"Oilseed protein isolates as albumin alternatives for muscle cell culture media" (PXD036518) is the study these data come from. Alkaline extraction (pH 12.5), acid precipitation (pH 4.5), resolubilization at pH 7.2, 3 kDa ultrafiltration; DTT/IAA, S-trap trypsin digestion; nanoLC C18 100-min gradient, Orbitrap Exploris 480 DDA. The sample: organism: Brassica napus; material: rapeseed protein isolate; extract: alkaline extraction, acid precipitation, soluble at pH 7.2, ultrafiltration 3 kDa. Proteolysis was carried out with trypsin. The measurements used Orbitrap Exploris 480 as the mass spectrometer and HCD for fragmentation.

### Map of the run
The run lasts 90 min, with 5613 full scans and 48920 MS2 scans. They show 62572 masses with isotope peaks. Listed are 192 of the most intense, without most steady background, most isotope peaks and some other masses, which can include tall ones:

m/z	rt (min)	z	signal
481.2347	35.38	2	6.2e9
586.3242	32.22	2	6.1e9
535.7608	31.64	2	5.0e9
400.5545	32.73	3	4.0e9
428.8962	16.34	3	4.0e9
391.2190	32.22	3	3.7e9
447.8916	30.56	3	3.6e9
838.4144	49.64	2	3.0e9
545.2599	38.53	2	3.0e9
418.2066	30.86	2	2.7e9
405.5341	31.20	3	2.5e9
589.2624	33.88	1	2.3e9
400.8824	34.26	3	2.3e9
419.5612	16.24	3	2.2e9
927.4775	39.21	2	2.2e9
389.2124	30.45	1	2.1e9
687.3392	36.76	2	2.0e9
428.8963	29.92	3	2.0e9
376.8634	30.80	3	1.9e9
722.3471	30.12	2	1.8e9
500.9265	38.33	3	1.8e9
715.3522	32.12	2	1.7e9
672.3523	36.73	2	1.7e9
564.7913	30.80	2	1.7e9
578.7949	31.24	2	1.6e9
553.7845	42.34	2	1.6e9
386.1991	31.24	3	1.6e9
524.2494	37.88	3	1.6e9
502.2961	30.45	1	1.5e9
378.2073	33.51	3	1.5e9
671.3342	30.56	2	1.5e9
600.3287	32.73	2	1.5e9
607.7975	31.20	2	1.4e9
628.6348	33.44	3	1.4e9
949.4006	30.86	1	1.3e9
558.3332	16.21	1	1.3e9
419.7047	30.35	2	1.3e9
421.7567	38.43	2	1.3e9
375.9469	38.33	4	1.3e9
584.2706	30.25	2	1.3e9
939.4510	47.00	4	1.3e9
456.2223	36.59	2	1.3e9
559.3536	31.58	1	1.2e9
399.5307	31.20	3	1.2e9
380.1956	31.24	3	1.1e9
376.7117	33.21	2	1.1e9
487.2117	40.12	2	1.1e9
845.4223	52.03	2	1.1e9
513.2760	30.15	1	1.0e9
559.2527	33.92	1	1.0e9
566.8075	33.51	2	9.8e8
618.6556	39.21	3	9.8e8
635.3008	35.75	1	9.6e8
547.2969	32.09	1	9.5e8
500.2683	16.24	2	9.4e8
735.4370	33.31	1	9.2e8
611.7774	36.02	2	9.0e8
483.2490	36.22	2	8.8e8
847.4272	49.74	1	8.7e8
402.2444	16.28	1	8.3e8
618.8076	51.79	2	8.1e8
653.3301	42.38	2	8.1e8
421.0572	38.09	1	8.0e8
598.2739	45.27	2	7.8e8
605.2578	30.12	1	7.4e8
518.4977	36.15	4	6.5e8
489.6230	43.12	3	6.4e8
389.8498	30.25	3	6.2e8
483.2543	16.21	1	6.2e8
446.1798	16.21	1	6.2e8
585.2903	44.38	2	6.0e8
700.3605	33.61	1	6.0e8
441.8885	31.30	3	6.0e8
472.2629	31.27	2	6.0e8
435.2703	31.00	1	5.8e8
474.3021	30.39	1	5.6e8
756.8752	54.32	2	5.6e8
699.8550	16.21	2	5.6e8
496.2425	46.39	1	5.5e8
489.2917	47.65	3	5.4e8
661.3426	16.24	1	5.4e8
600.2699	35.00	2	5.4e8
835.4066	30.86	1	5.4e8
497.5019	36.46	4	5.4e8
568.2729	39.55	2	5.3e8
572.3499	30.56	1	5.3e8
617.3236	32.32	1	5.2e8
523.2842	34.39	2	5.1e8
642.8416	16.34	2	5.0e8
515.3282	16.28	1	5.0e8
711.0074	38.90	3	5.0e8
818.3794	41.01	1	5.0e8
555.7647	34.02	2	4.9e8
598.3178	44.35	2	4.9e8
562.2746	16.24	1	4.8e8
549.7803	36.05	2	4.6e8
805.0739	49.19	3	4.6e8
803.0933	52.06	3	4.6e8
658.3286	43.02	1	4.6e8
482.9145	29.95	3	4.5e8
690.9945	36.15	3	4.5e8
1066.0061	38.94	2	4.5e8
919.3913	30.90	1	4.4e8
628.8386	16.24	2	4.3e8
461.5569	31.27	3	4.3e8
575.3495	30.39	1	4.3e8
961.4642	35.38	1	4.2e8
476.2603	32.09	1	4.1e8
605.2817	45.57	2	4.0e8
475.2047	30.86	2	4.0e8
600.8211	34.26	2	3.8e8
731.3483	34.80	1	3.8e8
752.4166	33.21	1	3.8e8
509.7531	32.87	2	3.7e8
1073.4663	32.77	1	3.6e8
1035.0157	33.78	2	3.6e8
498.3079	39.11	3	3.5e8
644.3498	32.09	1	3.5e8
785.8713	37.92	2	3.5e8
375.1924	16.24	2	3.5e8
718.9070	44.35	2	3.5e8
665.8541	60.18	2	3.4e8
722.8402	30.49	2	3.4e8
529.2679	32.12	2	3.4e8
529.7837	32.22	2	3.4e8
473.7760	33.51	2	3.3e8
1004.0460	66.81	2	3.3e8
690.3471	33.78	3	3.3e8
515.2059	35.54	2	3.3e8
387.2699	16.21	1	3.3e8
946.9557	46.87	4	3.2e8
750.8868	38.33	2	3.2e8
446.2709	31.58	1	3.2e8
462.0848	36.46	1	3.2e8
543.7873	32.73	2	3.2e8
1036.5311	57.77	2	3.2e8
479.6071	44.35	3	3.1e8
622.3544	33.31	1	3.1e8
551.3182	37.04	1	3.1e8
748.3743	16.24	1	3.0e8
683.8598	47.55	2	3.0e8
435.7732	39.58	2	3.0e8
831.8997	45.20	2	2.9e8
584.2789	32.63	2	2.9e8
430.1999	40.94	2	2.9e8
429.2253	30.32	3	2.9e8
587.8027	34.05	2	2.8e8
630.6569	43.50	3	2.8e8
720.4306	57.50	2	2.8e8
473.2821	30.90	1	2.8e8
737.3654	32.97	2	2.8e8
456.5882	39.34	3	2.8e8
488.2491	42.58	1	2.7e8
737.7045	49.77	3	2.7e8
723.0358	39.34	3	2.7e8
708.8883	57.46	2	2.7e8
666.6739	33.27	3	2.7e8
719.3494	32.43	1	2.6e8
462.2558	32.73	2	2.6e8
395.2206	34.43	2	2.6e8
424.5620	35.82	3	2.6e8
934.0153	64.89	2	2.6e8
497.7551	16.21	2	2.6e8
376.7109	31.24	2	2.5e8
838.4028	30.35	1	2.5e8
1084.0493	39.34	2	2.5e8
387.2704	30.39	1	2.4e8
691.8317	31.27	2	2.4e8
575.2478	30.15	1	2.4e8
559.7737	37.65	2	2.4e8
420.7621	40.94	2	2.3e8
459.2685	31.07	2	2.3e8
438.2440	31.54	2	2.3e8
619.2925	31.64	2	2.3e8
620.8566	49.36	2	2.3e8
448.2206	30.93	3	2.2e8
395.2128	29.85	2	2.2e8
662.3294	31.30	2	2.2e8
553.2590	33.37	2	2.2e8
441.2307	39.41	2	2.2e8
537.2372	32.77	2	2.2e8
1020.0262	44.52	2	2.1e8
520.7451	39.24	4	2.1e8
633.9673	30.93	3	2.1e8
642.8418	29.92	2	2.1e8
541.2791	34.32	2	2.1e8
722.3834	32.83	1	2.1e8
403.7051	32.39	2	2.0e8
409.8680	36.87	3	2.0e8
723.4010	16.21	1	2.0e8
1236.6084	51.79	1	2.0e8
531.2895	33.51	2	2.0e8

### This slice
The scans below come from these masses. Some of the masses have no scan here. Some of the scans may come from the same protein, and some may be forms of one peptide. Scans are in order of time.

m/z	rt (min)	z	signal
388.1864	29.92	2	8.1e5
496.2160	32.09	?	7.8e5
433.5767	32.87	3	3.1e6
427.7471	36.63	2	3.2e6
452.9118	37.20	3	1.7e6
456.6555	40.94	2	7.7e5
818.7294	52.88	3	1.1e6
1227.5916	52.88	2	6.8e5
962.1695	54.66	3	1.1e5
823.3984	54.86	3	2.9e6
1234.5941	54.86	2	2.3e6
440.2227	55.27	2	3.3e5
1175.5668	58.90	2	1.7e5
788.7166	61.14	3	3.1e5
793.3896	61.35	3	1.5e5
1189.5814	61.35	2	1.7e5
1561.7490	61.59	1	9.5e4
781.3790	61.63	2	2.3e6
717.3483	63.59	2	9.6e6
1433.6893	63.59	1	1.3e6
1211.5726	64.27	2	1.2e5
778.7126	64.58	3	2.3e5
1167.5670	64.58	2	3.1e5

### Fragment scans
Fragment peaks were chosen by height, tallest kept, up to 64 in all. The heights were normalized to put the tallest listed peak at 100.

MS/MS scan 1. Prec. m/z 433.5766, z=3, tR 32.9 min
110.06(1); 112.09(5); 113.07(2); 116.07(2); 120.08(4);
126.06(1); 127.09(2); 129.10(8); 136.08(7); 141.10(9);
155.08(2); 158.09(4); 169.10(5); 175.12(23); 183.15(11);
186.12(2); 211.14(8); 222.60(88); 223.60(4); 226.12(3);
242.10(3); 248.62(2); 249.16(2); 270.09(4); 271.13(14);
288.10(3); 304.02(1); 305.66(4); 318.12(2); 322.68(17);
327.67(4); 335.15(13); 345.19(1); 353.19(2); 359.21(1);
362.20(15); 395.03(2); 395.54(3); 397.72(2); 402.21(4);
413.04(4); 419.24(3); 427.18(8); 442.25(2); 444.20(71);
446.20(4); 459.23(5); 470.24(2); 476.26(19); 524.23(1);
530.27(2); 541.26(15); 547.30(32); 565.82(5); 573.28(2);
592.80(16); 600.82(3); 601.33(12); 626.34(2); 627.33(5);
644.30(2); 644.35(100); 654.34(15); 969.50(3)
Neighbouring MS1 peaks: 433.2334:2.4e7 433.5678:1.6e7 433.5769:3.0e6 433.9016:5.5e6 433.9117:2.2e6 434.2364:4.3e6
Interpretation: PAGPFRIPKC[Carbamidomethyl]R
Conf.: 0.90
Source protein: Napin (NAP1, P17333) (or a close relative)
Annotation:
| m/z | ion |
|---|---|
| 112.09 | Imm-R-17 |
| 120.08 | Imm-F |
| 141.10 | a2 |
| 158.09 | y1-17 |
| 169.10 | b2 |
| 175.12 | y1 |
| 226.12 | b3 |
| 318.12 | y2-17 |
| 335.15 | y2 |
| 442.25 | a5 |
| 470.24 | b5 |
| 565.82 | y9^2 |
| 601.33 | y10^2 |
| 626.34 | b6 |

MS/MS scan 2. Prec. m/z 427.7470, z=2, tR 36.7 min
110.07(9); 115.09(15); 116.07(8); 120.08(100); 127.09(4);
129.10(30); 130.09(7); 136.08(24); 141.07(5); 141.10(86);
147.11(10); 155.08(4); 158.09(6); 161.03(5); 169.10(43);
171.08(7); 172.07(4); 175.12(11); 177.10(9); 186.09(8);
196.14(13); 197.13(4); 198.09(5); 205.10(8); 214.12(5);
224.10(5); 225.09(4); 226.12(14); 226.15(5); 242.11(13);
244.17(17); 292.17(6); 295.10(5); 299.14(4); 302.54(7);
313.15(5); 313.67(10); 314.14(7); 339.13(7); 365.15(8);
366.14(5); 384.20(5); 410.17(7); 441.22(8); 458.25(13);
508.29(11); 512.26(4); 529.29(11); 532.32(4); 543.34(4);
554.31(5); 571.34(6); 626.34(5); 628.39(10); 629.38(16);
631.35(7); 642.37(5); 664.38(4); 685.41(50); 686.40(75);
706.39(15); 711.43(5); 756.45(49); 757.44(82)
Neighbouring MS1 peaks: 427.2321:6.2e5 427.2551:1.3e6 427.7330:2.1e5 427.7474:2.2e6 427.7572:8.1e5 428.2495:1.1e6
Compared with scan 1, the neutral mass is about 444.23 Da lighter. Shared peaks include that scan's b2, b3 and b6.
Interpretation: PAGPFRIP
Conf.: 0.99
Source protein: Napin (NAP1, P17333) (or a close relative)
Annotation:
| m/z | ion |
|---|---|
| 116.07 | y1 |
| 120.08 | Imm-F |
| 127.09 | internal-GP-28 |
| 141.10 | a2 |
| 155.08 | internal-GP |
| 169.10 | b2 |
| 226.12 | b3 |
| 313.67 | b6^2 |
| 458.25 | internal-GPFR |
| 532.32 | y4 |
| 626.34 | b6 |
| 629.38 | y5 |
| 686.40 | y6 |
| 757.44 | y7 |

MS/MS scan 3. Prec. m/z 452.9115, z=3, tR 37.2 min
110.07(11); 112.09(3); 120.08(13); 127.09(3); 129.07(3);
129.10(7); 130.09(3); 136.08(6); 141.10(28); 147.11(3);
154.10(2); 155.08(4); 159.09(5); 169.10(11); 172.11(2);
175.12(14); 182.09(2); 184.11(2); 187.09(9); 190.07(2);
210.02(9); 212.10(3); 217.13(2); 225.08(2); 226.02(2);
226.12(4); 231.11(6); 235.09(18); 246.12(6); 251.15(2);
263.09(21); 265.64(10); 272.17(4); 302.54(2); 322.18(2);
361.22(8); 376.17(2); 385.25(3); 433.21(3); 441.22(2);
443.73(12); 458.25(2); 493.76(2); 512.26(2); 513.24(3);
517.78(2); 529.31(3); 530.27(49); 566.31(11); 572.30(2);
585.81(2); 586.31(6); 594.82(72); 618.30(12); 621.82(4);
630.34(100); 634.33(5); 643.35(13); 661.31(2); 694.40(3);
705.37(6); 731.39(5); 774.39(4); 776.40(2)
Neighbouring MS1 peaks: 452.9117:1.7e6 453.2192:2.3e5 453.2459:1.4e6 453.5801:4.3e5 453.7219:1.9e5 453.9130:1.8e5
Relative to scan 1, the neutral mass is about 58.00 Da heavier. The peaks in common include that scan's b2, b3 and y1. Shifted by that mass, divided by the ion's charge: scan 1's y9^2 to 594.82, y10^2 to 630.34.
Interpretation: PAGPFRIPK[Carboxymethyl]C[Carbamidomethyl]R
Conf.: 0.75
Source protein: Napin (NAP1, P17333) (or a close relative), if the peptide is right
Annotation:
| m/z | ion |
|---|---|
| 112.09 | Imm-R-17 |
| 120.08 | Imm-F |
| 127.09 | internal-GP-28 |
| 129.07 | internal-AG |
| 141.10 | a2 |
| 155.08 | internal-GP |
| 169.10 | b2 |
| 175.12 | y1 |
| 226.12 | b3 |
| 458.25 | internal-GPFR |
| 517.78 | y7^2 |
| 566.31 | y8^2 |
| 586.31 | y9-17^2 |
| 594.82 | y9^2 |
| 618.30 | y4 |
| 621.82 | y10-17^2 |
| 630.34 | y10^2 |
| 731.39 | y5 |

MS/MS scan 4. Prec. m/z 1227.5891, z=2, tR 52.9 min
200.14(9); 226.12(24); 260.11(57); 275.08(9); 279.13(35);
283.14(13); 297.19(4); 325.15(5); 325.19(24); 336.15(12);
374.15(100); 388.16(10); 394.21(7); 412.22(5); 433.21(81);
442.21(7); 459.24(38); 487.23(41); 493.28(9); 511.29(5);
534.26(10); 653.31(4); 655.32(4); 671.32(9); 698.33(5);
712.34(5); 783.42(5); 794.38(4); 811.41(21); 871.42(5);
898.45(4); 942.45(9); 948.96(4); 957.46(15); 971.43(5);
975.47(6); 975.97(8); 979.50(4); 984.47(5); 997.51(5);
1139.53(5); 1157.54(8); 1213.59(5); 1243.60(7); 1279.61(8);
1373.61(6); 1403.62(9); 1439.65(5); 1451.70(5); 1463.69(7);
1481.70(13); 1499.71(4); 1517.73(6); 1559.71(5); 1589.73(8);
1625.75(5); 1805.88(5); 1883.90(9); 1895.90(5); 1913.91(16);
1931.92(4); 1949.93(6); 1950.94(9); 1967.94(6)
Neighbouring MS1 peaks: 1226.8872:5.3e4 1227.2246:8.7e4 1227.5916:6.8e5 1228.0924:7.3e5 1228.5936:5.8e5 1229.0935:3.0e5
Interpretation: VC[Carbamidomethyl]NIPQVSVC[Carbamidomethyl]PFQK[Hex]TTPGPY
Conf.: 0.90
Source protein: a variant or close relative of Napin (NAP1, P17333)
Annotation:
| m/z | ion |
|---|---|
| 226.12 | internal-PQ |
| 260.11 | b2 |
| 275.08 | internal-C[Carbamidomethyl]N |
| 279.13 | y2 |
| 325.19 | internal-NIP |
| 336.15 | y3 |
| 374.15 | b3 |
| 388.16 | internal-C[Carbamidomethyl]NI |
| 412.22 | internal-PQVS |
| 433.21 | y4 |
| 459.24 | a4 |
| 487.23 | b4 |
| 511.29 | internal-PQVSV |
| 534.26 | y5 |
| 671.32 | internal-PQVSVC[Carbamidomethyl] |
| 712.34 | b6 |
| 783.42 | a7 |
| 794.38 | b7-17 |
| 811.41 | b7 |
| 898.45 | b8 |
| 975.47 | y16-18^2 |
| 975.97 | y16-18^2 M+1 |
| 979.50 | b9-18 |
| 984.47 | y16^2 |
| 997.51 | b9 |
| 1139.53 | b10-18 |
| 1157.54 | b10 |
| 1279.61 | y10-18 |
| 1439.65 | y11-18 |
| 1625.75 | y13-18 |
| 1949.93 | y16-18 |
| 1950.94 | y16-18 M+1 |
| 1967.94 | y16 |

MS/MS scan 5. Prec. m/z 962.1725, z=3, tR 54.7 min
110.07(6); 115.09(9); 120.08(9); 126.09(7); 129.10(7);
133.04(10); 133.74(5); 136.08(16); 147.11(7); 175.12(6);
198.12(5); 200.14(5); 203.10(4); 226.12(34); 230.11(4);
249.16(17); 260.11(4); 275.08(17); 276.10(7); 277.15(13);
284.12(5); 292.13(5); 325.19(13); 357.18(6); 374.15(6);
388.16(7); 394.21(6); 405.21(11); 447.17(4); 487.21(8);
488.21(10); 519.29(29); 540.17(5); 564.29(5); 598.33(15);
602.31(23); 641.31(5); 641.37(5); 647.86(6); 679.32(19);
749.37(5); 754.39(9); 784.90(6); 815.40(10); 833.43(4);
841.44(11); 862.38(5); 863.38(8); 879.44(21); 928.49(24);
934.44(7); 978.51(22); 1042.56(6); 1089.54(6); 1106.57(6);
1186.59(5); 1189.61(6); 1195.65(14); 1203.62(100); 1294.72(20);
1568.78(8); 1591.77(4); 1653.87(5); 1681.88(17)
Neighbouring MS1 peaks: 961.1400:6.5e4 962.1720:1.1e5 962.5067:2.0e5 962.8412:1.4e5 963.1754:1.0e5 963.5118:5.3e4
Interpretation: IYQTATHLPR[Methyl]VC[Carbamidomethyl]NIPQVSIC[Carbamidomethyl]PFQK
Conf.: 0.85
Source protein: a variant or close relative of Napin (NAP1, P17333)
Annotation:
| m/z | ion |
|---|---|
| 110.07 | Imm-H |
| 120.08 | Imm-F |
| 129.10 | y1-18 |
| 133.04 | Imm-C(cam) |
| 136.08 | Imm-Y |
| 147.11 | y1 |
| 198.12 | internal-PQ-28 |
| 226.12 | internal-PQ |
| 230.11 | internal-QT |
| 249.16 | a2 |
| 260.11 | internal-VC[Carbamidomethyl] |
| 275.08 | internal-C[Carbamidomethyl]N |
| 277.15 | b2 |
| 292.13 | internal-YQ |
| 325.19 | internal-NIP |
| 374.15 | internal-VC[Carbamidomethyl]N |
| 388.16 | internal-C[Carbamidomethyl]NI |
| 405.21 | b3 |
| 519.29 | y4 |
| 598.33 | b10^2 |
| 602.31 | y10^2 |
| 647.86 | b11^2 |
| 679.32 | y5 |
| 784.90 | b13^2 |
| 815.40 | b7 |
| 841.44 | b14^2 |
| 879.44 | y7 |
| 928.49 | b8 |
| 978.51 | y8 |
| 1089.54 | y9-17 |
| 1106.57 | y9 |
| 1186.59 | y10-17 |
| 1195.65 | b10 |
| 1203.62 | y10 |
| 1294.72 | b11 |
| 1568.78 | b13 |
| 1681.88 | b14 |

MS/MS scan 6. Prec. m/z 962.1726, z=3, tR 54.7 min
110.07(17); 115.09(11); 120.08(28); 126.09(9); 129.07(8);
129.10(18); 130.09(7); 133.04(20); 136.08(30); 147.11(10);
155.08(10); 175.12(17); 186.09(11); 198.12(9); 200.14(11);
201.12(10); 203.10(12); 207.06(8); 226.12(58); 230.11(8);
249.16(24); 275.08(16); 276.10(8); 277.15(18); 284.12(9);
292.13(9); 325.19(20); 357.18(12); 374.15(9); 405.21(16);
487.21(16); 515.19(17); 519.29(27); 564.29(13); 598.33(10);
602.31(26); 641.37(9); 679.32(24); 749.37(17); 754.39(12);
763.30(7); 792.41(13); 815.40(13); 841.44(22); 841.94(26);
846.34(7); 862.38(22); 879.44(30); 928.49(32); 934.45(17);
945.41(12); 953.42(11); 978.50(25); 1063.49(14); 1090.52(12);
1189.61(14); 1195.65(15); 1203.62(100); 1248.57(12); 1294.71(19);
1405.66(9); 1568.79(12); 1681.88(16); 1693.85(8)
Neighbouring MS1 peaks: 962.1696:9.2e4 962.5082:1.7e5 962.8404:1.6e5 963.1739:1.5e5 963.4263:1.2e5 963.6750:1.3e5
Same precursor as scan 5 and at about the same time. Recurring here: that scan's b14^2, y1, y4, y5, y7, y8, y10 and y10^2.
Interpretation: IYQTATHLPR[Methyl]VC[Carbamidomethyl]NIPQVSIC[Carbamidomethyl]PFQK
Conf.: 0.85
Source protein: a variant or close relative of Napin (NAP1, P17333)
Annotation:
| m/z | ion |
|---|---|
| 110.07 | Imm-H |
| 120.08 | Imm-F |
| 129.10 | y1-18 |
| 130.09 | y1-17 |
| 133.04 | Imm-C(cam) |
| 136.08 | Imm-Y |
| 147.11 | y1 |
| 198.12 | internal-PQ-28 |
| 201.12 | internal-SI |
| 226.12 | internal-PQ |
| 230.11 | internal-QT |
| 249.16 | a2 |
| 275.08 | internal-C[Carbamidomethyl]N |
| 277.15 | b2 |
| 292.13 | internal-YQ |
| 325.19 | internal-NIP |
| 374.15 | internal-VC[Carbamidomethyl]N |
| 405.21 | b3 |
| 519.29 | y4 |
| 598.33 | b10^2 |
| 602.31 | y10^2 |
| 679.32 | y5 |
| 792.41 | y6 |
| 815.40 | b7 |
| 841.44 | b14^2 |
| 841.94 | b14^2 M+1 |
| 879.44 | y7 |
| 928.49 | b8 |
| 978.50 | y8 |
| 1195.65 | b10 |
| 1203.62 | y10 |
| 1294.71 | b11 |
| 1568.79 | b13 |
| 1681.88 | b14 |

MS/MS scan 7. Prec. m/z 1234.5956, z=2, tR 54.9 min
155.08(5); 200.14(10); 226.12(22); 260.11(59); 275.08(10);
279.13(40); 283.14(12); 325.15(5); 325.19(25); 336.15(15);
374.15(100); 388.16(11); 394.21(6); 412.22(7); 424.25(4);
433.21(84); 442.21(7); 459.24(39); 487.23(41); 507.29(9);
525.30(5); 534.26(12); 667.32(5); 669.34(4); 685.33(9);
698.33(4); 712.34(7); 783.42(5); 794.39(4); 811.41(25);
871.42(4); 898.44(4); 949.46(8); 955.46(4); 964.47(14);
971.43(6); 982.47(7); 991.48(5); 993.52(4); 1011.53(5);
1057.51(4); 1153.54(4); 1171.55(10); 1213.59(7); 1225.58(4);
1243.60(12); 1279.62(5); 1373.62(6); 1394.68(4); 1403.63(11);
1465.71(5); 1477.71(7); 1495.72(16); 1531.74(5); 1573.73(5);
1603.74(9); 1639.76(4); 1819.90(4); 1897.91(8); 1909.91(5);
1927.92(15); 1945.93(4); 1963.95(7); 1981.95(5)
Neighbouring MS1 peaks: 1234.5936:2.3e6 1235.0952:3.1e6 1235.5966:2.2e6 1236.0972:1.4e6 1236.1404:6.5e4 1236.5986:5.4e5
Interpretation: VC[Carbamidomethyl]NIPQVSIC[Carbamidomethyl]PFQK[Hex]TTPGPY
Conf.: 0.90
Source protein: a variant or close relative of Napin (NAP1, P17333)
Annotation:
| m/z | ion |
|---|---|
| 155.08 | internal-PG |
| 226.12 | internal-PQ |
| 260.11 | b2 |
| 275.08 | internal-C[Carbamidomethyl]N |
| 279.13 | y2 |
| 325.19 | internal-NIP |
| 336.15 | y3 |
| 374.15 | b3 |
| 388.16 | internal-C[Carbamidomethyl]NI |
| 412.22 | internal-PQVS |
| 433.21 | y4 |
| 459.24 | a4 |
| 487.23 | b4 |
| 525.30 | internal-PQVSI |
| 534.26 | y5 |
| 685.33 | internal-PQVSIC[Carbamidomethyl] |
| 712.34 | b6 |
| 783.42 | a7 |
| 794.39 | b7-17 |
| 811.41 | b7 |
| 898.44 | b8 |
| 982.47 | y16-18^2 |
| 991.48 | y16^2 |
| 993.52 | b9-18 |
| 1011.53 | b9 |
| 1171.55 | b10 |
| 1225.58 | precursor-18^2 |
| 1279.62 | y10-18 |
| 1639.76 | y13-18 |
| 1963.95 | y16-18 |
| 1981.95 | y16 |

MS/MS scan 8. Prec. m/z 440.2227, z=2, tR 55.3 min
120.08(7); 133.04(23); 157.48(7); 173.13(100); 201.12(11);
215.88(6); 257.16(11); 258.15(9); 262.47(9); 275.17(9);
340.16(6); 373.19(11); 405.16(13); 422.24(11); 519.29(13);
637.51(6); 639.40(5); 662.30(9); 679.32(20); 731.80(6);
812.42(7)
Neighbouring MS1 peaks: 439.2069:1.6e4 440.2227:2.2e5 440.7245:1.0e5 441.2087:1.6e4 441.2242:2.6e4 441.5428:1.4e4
Interpretation: SIC[Carbamidomethyl]PFQK
Conf.: 0.98
Source protein: a variant or close relative of Napin (NAP1, P17333)
Annotation:
| m/z | ion |
|---|---|
| 120.08 | Imm-F |
| 133.04 | Imm-C(cam) |
| 173.13 | a2 |
| 201.12 | b2 |
| 257.16 | y2-18 |
| 258.15 | y2-17 |
| 275.17 | y2 |
| 340.16 | y5^2 |
| 373.19 | internal-PFQ |
| 405.16 | internal-C[Carbamidomethyl]PF |
| 422.24 | y3 |
| 519.29 | y4 |
| 662.30 | y5-17 |
| 679.32 | y5 |

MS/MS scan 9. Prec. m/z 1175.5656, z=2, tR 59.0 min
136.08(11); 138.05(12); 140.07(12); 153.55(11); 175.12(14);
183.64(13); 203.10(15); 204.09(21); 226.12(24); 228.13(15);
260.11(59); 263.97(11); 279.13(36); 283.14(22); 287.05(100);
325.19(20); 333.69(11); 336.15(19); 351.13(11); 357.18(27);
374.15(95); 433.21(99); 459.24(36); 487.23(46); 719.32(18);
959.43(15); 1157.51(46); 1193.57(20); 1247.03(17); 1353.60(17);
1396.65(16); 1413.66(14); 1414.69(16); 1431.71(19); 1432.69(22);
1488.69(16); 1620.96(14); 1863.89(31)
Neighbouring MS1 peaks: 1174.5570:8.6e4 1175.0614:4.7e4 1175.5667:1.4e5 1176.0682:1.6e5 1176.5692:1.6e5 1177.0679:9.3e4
Interpretation: VC[Carbamidomethyl]NIPQVSVC[Carbamidomethyl]PFQK[Carboxymethyl]TTPGPY
Conf.: 0.35
Source protein: a variant or close relative of Napin (NAP1, P17333), if the peptide is right
Annotation:
| m/z | ion |
|---|---|
| 136.08 | Imm-Y |
| 203.10 | internal-TT |
| 226.12 | internal-PQ |
| 228.13 | internal-NI |
| 260.11 | b2 |
| 279.13 | y2 |
| 325.19 | internal-NIP |
| 336.15 | y3 |
| 357.18 | internal-TTPG |
| 374.15 | b3 |
| 433.21 | y4 |
| 459.24 | a4 |
| 487.23 | b4 |
| 1193.57 | y10 |
| 1353.60 | y11 |
| 1863.89 | y16 |

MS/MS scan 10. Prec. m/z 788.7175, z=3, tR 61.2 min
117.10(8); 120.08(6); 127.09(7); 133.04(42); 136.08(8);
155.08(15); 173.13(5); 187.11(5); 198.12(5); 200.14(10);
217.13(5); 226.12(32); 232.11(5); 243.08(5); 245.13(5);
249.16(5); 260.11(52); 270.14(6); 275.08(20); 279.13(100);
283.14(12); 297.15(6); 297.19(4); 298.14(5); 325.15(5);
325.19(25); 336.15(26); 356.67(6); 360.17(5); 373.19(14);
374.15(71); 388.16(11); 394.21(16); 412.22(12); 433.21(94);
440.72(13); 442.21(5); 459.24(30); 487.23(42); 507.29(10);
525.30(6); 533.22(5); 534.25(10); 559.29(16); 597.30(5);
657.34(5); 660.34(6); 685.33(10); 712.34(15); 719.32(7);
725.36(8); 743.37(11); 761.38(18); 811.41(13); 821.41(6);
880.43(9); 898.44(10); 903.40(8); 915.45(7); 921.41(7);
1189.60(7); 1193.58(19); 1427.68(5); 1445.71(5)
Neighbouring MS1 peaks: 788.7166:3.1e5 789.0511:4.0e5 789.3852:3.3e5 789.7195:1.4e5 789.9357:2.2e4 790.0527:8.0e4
Relative to scan 7, this peptide measures about 104.05 Da lighter. The peaks in common include scan 7's b4, b6, b7, b8, y2, y3, y4 and y5.
Interpretation: VC[Carbamidomethyl]NIPQVSIC[Carbamidomethyl]PFQK[Carboxymethyl]TTPGPY
Conf.: 0.75
Source protein: a variant or close relative of Napin (NAP1, P17333), if the peptide is right
Annotation:
| m/z | ion |
|---|---|
| 120.08 | Imm-F |
| 127.09 | internal-PG-28 |
| 133.04 | Imm-C(cam) |
| 136.08 | Imm-Y |
| 155.08 | internal-PG |
| 187.11 | internal-VS |
| 198.12 | internal-PQ-28 |
| 217.13 | internal-PF-28 |
| 226.12 | internal-PQ |
| 232.11 | a2 |
| 245.13 | internal-PF |
| 260.11 | b2 |
| 275.08 | internal-C[Carbamidomethyl]N |
| 279.13 | y2 |
| 325.19 | internal-NIP |
| 336.15 | y3 |
| 373.19 | internal-PFQ |
| 374.15 | b3 |
| 388.16 | internal-C[Carbamidomethyl]NI |
| 412.22 | internal-PQVS |
| 433.21 | y4 |
| 459.24 | a4 |
| 487.23 | b4 |
| 525.30 | internal-PQVSI |
| 533.22 | internal-C[Carbamidomethyl]PFQ |
| 534.25 | y5 |
| 559.29 | internal-PFQK[Carboxymethyl] |
| 597.30 | y10^2 |
| 660.34 | internal-PFQK[Carboxymethyl]T |
| 685.33 | internal-PQVSIC[Carbamidomethyl] |
| 712.34 | b6 |
| 761.38 | internal-PFQK[Carboxymethyl]TT |
| 811.41 | b7 |
| 821.41 | y7 |
| 880.43 | b8-18 |
| 898.44 | b8 |
| 1193.58 | y10 |

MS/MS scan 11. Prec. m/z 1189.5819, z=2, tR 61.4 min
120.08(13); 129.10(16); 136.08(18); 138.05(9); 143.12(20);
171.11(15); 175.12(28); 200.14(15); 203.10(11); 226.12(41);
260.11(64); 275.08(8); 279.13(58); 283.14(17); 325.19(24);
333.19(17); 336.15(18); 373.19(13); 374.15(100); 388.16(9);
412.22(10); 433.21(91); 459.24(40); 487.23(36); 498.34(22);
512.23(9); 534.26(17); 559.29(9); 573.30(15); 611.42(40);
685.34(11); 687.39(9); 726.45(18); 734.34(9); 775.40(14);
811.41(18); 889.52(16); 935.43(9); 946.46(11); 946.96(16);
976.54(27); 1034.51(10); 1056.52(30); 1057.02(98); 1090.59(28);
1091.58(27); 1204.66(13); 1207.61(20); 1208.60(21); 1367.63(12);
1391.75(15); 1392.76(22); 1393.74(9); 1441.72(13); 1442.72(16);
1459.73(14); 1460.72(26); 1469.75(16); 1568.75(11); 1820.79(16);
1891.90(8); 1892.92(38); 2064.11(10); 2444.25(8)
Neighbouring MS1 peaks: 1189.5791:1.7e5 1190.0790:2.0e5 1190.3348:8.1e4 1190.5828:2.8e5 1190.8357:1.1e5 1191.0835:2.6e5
Against scan 7, the neutral mass is about 90.03 Da lighter. Recurring here: scan 7's b2, b3, b4, b7, y2, y3, y4 and y5. Shifted by that mass, divided by the ion's charge: that scan's y16^2 to 946.46.
Interpretation: VC[Carbamidomethyl]NIPQVSIC[Carbamidomethyl]PFQK[Lactyl]TTPGPY
Conf.: 0.70
Source protein: a variant or close relative of Napin (NAP1, P17333), if the peptide is right
Annotation:
| m/z | ion |
|---|---|
| 120.08 | Imm-F |
| 136.08 | Imm-Y |
| 260.11 | b2 |
| 279.13 | y2 |
| 325.19 | internal-NIP |
| 336.15 | y3 |
| 373.19 | internal-PFQ |
| 374.15 | b3 |
| 388.16 | internal-C[Carbamidomethyl]NI |
| 412.22 | internal-PQVS |
| 433.21 | y4 |
| 459.24 | a4 |
| 487.23 | b4 |
| 534.26 | y5 |
| 573.30 | internal-PFQK[Lactyl] |
| 685.34 | internal-PQVSIC[Carbamidomethyl] |
| 775.40 | internal-PFQK[Lactyl]TT |
| 811.41 | b7 |
| 946.46 | y16^2 |
| 946.96 | y16^2 M+1 |
| 1207.61 | y10 |
| 1208.60 | y10 M+1 |
| 1367.63 | y11 |

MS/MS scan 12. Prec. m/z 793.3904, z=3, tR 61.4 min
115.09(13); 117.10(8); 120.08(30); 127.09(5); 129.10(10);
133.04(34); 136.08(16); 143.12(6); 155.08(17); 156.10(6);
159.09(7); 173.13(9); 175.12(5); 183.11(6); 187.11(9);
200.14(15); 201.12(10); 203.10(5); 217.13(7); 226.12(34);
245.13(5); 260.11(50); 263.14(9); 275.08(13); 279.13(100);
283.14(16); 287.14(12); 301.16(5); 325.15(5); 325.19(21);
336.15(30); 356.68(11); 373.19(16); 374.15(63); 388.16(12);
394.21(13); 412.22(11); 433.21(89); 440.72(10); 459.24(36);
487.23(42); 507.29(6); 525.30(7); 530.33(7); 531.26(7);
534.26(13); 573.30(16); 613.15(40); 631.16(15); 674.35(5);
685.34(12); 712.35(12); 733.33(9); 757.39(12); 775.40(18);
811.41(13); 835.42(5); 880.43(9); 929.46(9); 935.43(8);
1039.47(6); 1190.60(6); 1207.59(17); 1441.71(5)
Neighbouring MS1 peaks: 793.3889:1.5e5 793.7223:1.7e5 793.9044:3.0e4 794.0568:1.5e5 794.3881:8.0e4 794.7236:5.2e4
Compared with scan 7, the neutral mass is about 90.03 Da lighter. Recurring here: that scan's b3, b4, b6, b7, y2, y3, y4 and y5.
Interpretation: VC[Carbamidomethyl]NIPQVSIC[Carbamidomethyl]PFQK[Lactyl]TTPGPY
Conf.: 0.75
Source protein: a variant or close relative of Napin (NAP1, P17333), if the peptide is right
Annotation:
| m/z | ion |
|---|---|
| 120.08 | Imm-F |
| 127.09 | internal-PG-28 |
| 133.04 | Imm-C(cam) |
| 136.08 | Imm-Y |
| 155.08 | internal-PG |
| 173.13 | internal-SI-28 |
| 183.11 | internal-SI-18 |
| 187.11 | internal-VS |
| 201.12 | internal-SI |
| 203.10 | internal-TT |
| 217.13 | internal-PF-28 |
| 226.12 | internal-PQ |
| 245.13 | internal-PF |
| 260.11 | b2 |
| 275.08 | internal-C[Carbamidomethyl]N |
| 279.13 | y2 |
| 325.19 | internal-NIP |
| 336.15 | y3 |
| 373.19 | internal-PFQ |
| 374.15 | b3 |
| 388.16 | internal-C[Carbamidomethyl]NI |
| 412.22 | internal-PQVS |
| 433.21 | y4 |
| 459.24 | a4 |
| 487.23 | b4 |
| 525.30 | internal-PQVSI |
| 534.26 | y5 |
| 573.30 | internal-PFQK[Lactyl] |
| 685.34 | internal-PQVSIC[Carbamidomethyl] |
| 712.35 | b6 |
| 775.40 | internal-PFQK[Lactyl]TT |
| 811.41 | b7 |
| 835.42 | y7 |
| 880.43 | b8-18 |
| 1207.59 | y10 |

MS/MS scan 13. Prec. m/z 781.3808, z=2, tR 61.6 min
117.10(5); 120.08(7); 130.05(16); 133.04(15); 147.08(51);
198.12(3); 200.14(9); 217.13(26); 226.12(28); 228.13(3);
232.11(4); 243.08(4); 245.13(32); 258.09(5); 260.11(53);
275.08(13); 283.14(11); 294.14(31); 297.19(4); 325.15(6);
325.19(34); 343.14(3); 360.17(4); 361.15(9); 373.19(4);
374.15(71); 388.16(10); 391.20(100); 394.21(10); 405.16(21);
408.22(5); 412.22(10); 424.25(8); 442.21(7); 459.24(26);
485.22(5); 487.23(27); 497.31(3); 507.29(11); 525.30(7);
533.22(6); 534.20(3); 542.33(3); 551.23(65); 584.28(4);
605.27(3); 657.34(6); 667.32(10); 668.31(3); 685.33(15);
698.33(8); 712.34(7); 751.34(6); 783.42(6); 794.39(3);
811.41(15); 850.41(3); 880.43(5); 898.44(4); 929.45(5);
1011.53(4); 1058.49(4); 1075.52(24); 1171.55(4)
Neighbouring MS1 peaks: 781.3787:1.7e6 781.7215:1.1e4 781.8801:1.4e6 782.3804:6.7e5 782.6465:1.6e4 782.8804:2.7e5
Compared with scan 7, the neutral mass is about 906.43 Da lighter. Shared peaks include that scan's b2, b3, b4, b6, b7, b8, b9 and b10. Shifted by that mass: that scan's y16 to 1075.52 (y9 here).
Interpretation: VC[Carbamidomethyl]NIPQVSIC[Carbamidomethyl]PFQ
Conf.: 0.99
Source protein: a variant or close relative of Napin (NAP1, P17333)
Annotation:
| m/z | ion |
|---|---|
| 120.08 | Imm-F |
| 130.05 | y1-17 |
| 133.04 | Imm-C(cam) |
| 147.08 | y1 |
| 198.12 | internal-PQ-28 |
| 200.14 | internal-NI-28 |
| 217.13 | internal-PF-28 |
| 226.12 | internal-PQ |
| 228.13 | internal-NI |
| 232.11 | a2 |
| 245.13 | internal-PF |
| 258.09 | internal-C[Carbamidomethyl]P |
| 260.11 | b2 |
| 275.08 | internal-C[Carbamidomethyl]N |
| 294.14 | y2 |
| 325.19 | internal-NIP |
| 343.14 | internal-SIC[Carbamidomethyl]-18 |
| 361.15 | internal-SIC[Carbamidomethyl] |
| 373.19 | y3-18 |
| 374.15 | b3 |
| 388.16 | internal-C[Carbamidomethyl]NI |
| 391.20 | y3 |
| 405.16 | internal-C[Carbamidomethyl]PF |
| 412.22 | internal-PQVS |
| 459.24 | a4 |
| 485.22 | internal-C[Carbamidomethyl]NIP |
| 487.23 | b4 |
| 525.30 | internal-PQVSI |
| 533.22 | y4-18 |
| 534.20 | y4-17 |
| 551.23 | y4 |
| 584.28 | b5 |
| 685.33 | internal-PQVSIC[Carbamidomethyl] |
| 712.34 | b6 |
| 751.34 | y6 |
| 783.42 | a7 |
| 794.39 | b7-17 |
| 811.41 | b7 |
| 850.41 | y7 |
| 880.43 | b8-18 |
| 898.44 | b8 |
| 1011.53 | b9 |
| 1058.49 | y9-17 |
| 1075.52 | y9 |
| 1171.55 | b10 |

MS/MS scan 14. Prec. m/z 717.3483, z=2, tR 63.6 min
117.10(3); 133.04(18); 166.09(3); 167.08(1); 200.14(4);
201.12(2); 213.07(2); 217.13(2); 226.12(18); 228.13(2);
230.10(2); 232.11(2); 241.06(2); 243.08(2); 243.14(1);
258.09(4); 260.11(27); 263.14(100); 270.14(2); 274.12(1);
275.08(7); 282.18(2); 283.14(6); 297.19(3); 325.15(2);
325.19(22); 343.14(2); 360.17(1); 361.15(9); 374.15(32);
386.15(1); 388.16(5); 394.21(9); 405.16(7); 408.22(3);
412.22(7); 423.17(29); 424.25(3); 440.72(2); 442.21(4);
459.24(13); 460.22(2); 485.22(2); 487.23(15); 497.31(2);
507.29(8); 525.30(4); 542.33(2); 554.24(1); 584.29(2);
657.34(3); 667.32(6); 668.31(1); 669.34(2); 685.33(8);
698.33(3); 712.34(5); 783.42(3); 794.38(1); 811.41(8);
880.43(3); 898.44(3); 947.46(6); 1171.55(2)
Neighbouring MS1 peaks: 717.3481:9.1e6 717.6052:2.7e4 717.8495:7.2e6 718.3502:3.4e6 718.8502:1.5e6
Relative to scan 13, this peptide measures about 128.07 Da lighter. The peaks in common include that scan's b2, b3, b4, b5, b6, b7, b8 and b10. Moved by the same mass: that scan's y3 to 263.14 (y2 here), y4 to 423.17 (y3 here), y9 to 947.46 (y8 here).
Interpretation: VC[Carbamidomethyl]NIPQVSIC[Carbamidomethyl]PF
Conf.: 0.99
Source protein: a variant or close relative of Napin (NAP1, P17333)
Annotation:
| m/z | ion |
|---|---|
| 133.04 | Imm-C(cam) |
| 166.09 | y1 |
| 200.14 | internal-NI-28 |
| 201.12 | internal-SI |
| 226.12 | internal-PQ |
| 228.13 | internal-NI |
| 230.10 | internal-C[Carbamidomethyl]P-28 |
| 232.11 | a2 |
| 258.09 | internal-C[Carbamidomethyl]P |
| 260.11 | b2 |
| 263.14 | y2 |
| 274.12 | internal-IC[Carbamidomethyl] |
| 275.08 | internal-C[Carbamidomethyl]N |
| 325.19 | internal-NIP |
| 343.14 | internal-SIC[Carbamidomethyl]-18 |
| 361.15 | internal-SIC[Carbamidomethyl] |
| 374.15 | b3 |
| 388.16 | internal-C[Carbamidomethyl]NI |
| 405.16 | y3-18 |
| 412.22 | internal-PQVS |
| 423.17 | y3 |
| 459.24 | a4 |
| 485.22 | internal-C[Carbamidomethyl]NIP |
| 487.23 | b4 |
| 525.30 | internal-PQVSI |
| 584.29 | b5 |
| 685.33 | internal-PQVSIC[Carbamidomethyl] |
| 712.34 | b6 |
| 783.42 | a7 |
| 794.38 | b7-17 |
| 811.41 | b7 |
| 880.43 | b8-18 |
| 898.44 | b8 |
| 947.46 | y8 |
| 1171.55 | b10 |

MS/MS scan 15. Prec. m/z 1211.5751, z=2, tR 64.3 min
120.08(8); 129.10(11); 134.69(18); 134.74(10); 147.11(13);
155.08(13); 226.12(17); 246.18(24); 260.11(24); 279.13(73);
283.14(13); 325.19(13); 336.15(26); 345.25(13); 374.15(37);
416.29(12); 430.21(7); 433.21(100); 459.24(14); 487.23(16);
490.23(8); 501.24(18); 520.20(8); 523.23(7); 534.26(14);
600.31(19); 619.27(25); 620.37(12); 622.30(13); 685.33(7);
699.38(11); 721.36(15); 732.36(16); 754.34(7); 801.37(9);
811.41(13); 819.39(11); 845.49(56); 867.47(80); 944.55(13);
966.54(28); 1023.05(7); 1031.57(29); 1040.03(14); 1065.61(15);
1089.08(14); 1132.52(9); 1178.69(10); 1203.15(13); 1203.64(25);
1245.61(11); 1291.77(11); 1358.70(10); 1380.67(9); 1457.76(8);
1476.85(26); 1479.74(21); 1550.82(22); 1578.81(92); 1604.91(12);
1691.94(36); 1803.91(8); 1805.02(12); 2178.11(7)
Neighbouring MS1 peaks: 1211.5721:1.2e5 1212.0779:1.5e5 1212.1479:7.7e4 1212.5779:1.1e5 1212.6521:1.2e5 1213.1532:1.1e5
Interpretation: no reliable match

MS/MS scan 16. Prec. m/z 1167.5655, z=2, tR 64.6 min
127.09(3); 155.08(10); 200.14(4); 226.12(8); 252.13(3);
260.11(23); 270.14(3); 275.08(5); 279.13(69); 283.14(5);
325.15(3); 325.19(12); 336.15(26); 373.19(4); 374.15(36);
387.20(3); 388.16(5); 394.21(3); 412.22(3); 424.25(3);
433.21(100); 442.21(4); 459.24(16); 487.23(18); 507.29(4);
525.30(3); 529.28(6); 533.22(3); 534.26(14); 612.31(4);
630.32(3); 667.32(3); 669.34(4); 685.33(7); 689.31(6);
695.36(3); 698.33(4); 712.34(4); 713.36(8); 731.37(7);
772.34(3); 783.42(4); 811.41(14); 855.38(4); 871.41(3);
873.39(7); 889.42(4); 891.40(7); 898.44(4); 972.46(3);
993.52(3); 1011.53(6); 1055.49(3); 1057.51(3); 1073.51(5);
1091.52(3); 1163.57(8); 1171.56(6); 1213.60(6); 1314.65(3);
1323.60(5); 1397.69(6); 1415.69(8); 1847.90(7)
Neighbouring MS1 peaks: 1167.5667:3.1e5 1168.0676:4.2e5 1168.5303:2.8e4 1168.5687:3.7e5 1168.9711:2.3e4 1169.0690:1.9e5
Relative to scan 7, the neutral mass is about 134.06 Da lighter. Recurring here: scan 7's b7, b8, b9, b10, y2, y3, y4 and y5. Moved by the same mass: scan 7's y16 to 1847.90.
Interpretation: VC[Carbamidomethyl]NIPQVSIC[Carbamidomethyl]PFQK[Formyl]TTPGPY
Conf.: 0.90
Source protein: a variant or close relative of Napin (NAP1, P17333)
Annotation:
| m/z | ion |
|---|---|
| 127.09 | internal-PG-28 |
| 155.08 | internal-PG |
| 226.12 | internal-PQ |
| 252.13 | internal-PGP |
| 260.11 | b2 |
| 275.08 | internal-C[Carbamidomethyl]N |
| 279.13 | y2 |
| 325.19 | internal-NIP |
| 336.15 | y3 |
| 373.19 | internal-PFQ |
| 374.15 | b3 |
| 388.16 | internal-C[Carbamidomethyl]NI |
| 412.22 | internal-PQVS |
| 433.21 | y4 |
| 459.24 | a4 |
| 487.23 | b4 |
| 525.30 | internal-PQVSI |
| 529.28 | internal-PFQK[Formyl] |
| 533.22 | internal-C[Carbamidomethyl]PFQ |
| 534.26 | y5 |
| 630.32 | internal-PFQK[Formyl]T |
| 685.33 | internal-PQVSIC[Carbamidomethyl] |
| 712.34 | b6 |
| 731.37 | internal-PFQK[Formyl]TT |
| 783.42 | a7 |
| 811.41 | b7 |
| 898.44 | b8 |
| 993.52 | b9-18 |
| 1011.53 | b9 |
| 1163.57 | y10 |
| 1171.56 | b10 |
| 1323.60 | y11 |
| 1847.90 | y16 |

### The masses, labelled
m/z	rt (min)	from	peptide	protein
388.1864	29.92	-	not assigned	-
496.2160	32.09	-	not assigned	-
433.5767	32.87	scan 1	PAGPFRIPKC[Carbamidomethyl]R	NAP1 (or a close relative)
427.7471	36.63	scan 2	PAGPFRIP	NAP1 (or a close relative)
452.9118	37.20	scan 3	PAGPFRIPK[Carboxymethyl]C[Carbamidomethyl]R (uncertain)	NAP1 (or a close relative), if the peptide is right
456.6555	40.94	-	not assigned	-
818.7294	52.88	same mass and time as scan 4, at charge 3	VC[Carbamidomethyl]NIPQVSVC[Carbamidomethyl]PFQK[Hex]TTPGPY	a variant or close relative of NAP1
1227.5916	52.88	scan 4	VC[Carbamidomethyl]NIPQVSVC[Carbamidomethyl]PFQK[Hex]TTPGPY	a variant or close relative of NAP1
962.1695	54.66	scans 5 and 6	IYQTATHLPR[Methyl]VC[Carbamidomethyl]NIPQVSIC[Carbamidomethyl]PFQK	a variant or close relative of NAP1
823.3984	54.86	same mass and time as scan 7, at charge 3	VC[Carbamidomethyl]NIPQVSIC[Carbamidomethyl]PFQK[Hex]TTPGPY	a variant or close relative of NAP1
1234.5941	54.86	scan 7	VC[Carbamidomethyl]NIPQVSIC[Carbamidomethyl]PFQK[Hex]TTPGPY	a variant or close relative of NAP1
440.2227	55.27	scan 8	SIC[Carbamidomethyl]PFQK	a variant or close relative of NAP1
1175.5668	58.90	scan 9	VC[Carbamidomethyl]NIPQVSVC[Carbamidomethyl]PFQK[Carboxymethyl]TTPGPY (only a guess)	a variant or close relative of NAP1, if the peptide is right
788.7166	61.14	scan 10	VC[Carbamidomethyl]NIPQVSIC[Carbamidomethyl]PFQK[Carboxymethyl]TTPGPY (uncertain)	a variant or close relative of NAP1, if the peptide is right
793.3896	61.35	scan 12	VC[Carbamidomethyl]NIPQVSIC[Carbamidomethyl]PFQK[Lactyl]TTPGPY (uncertain)	a variant or close relative of NAP1, if the peptide is right
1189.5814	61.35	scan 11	VC[Carbamidomethyl]NIPQVSIC[Carbamidomethyl]PFQK[Lactyl]TTPGPY (uncertain)	a variant or close relative of NAP1, if the peptide is right
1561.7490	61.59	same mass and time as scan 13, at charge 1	VC[Carbamidomethyl]NIPQVSIC[Carbamidomethyl]PFQ	a variant or close relative of NAP1
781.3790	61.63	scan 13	VC[Carbamidomethyl]NIPQVSIC[Carbamidomethyl]PFQ	a variant or close relative of NAP1
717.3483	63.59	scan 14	VC[Carbamidomethyl]NIPQVSIC[Carbamidomethyl]PF	a variant or close relative of NAP1
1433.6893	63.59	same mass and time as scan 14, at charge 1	VC[Carbamidomethyl]NIPQVSIC[Carbamidomethyl]PF	a variant or close relative of NAP1
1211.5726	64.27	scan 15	not assigned	-
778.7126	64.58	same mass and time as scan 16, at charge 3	VC[Carbamidomethyl]NIPQVSIC[Carbamidomethyl]PFQK[Formyl]TTPGPY	a variant or close relative of NAP1
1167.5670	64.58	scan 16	VC[Carbamidomethyl]NIPQVSIC[Carbamidomethyl]PFQK[Formyl]TTPGPY	a variant or close relative of NAP1

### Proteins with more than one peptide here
- Scans 1, 2, 4, 5, 6, 7, 8, 13, 14 and 16: 8 peptides of Napin (NAP1, P17333) or of its close relatives. Scans 3, 9, 10, 11 and 12 may belong here too.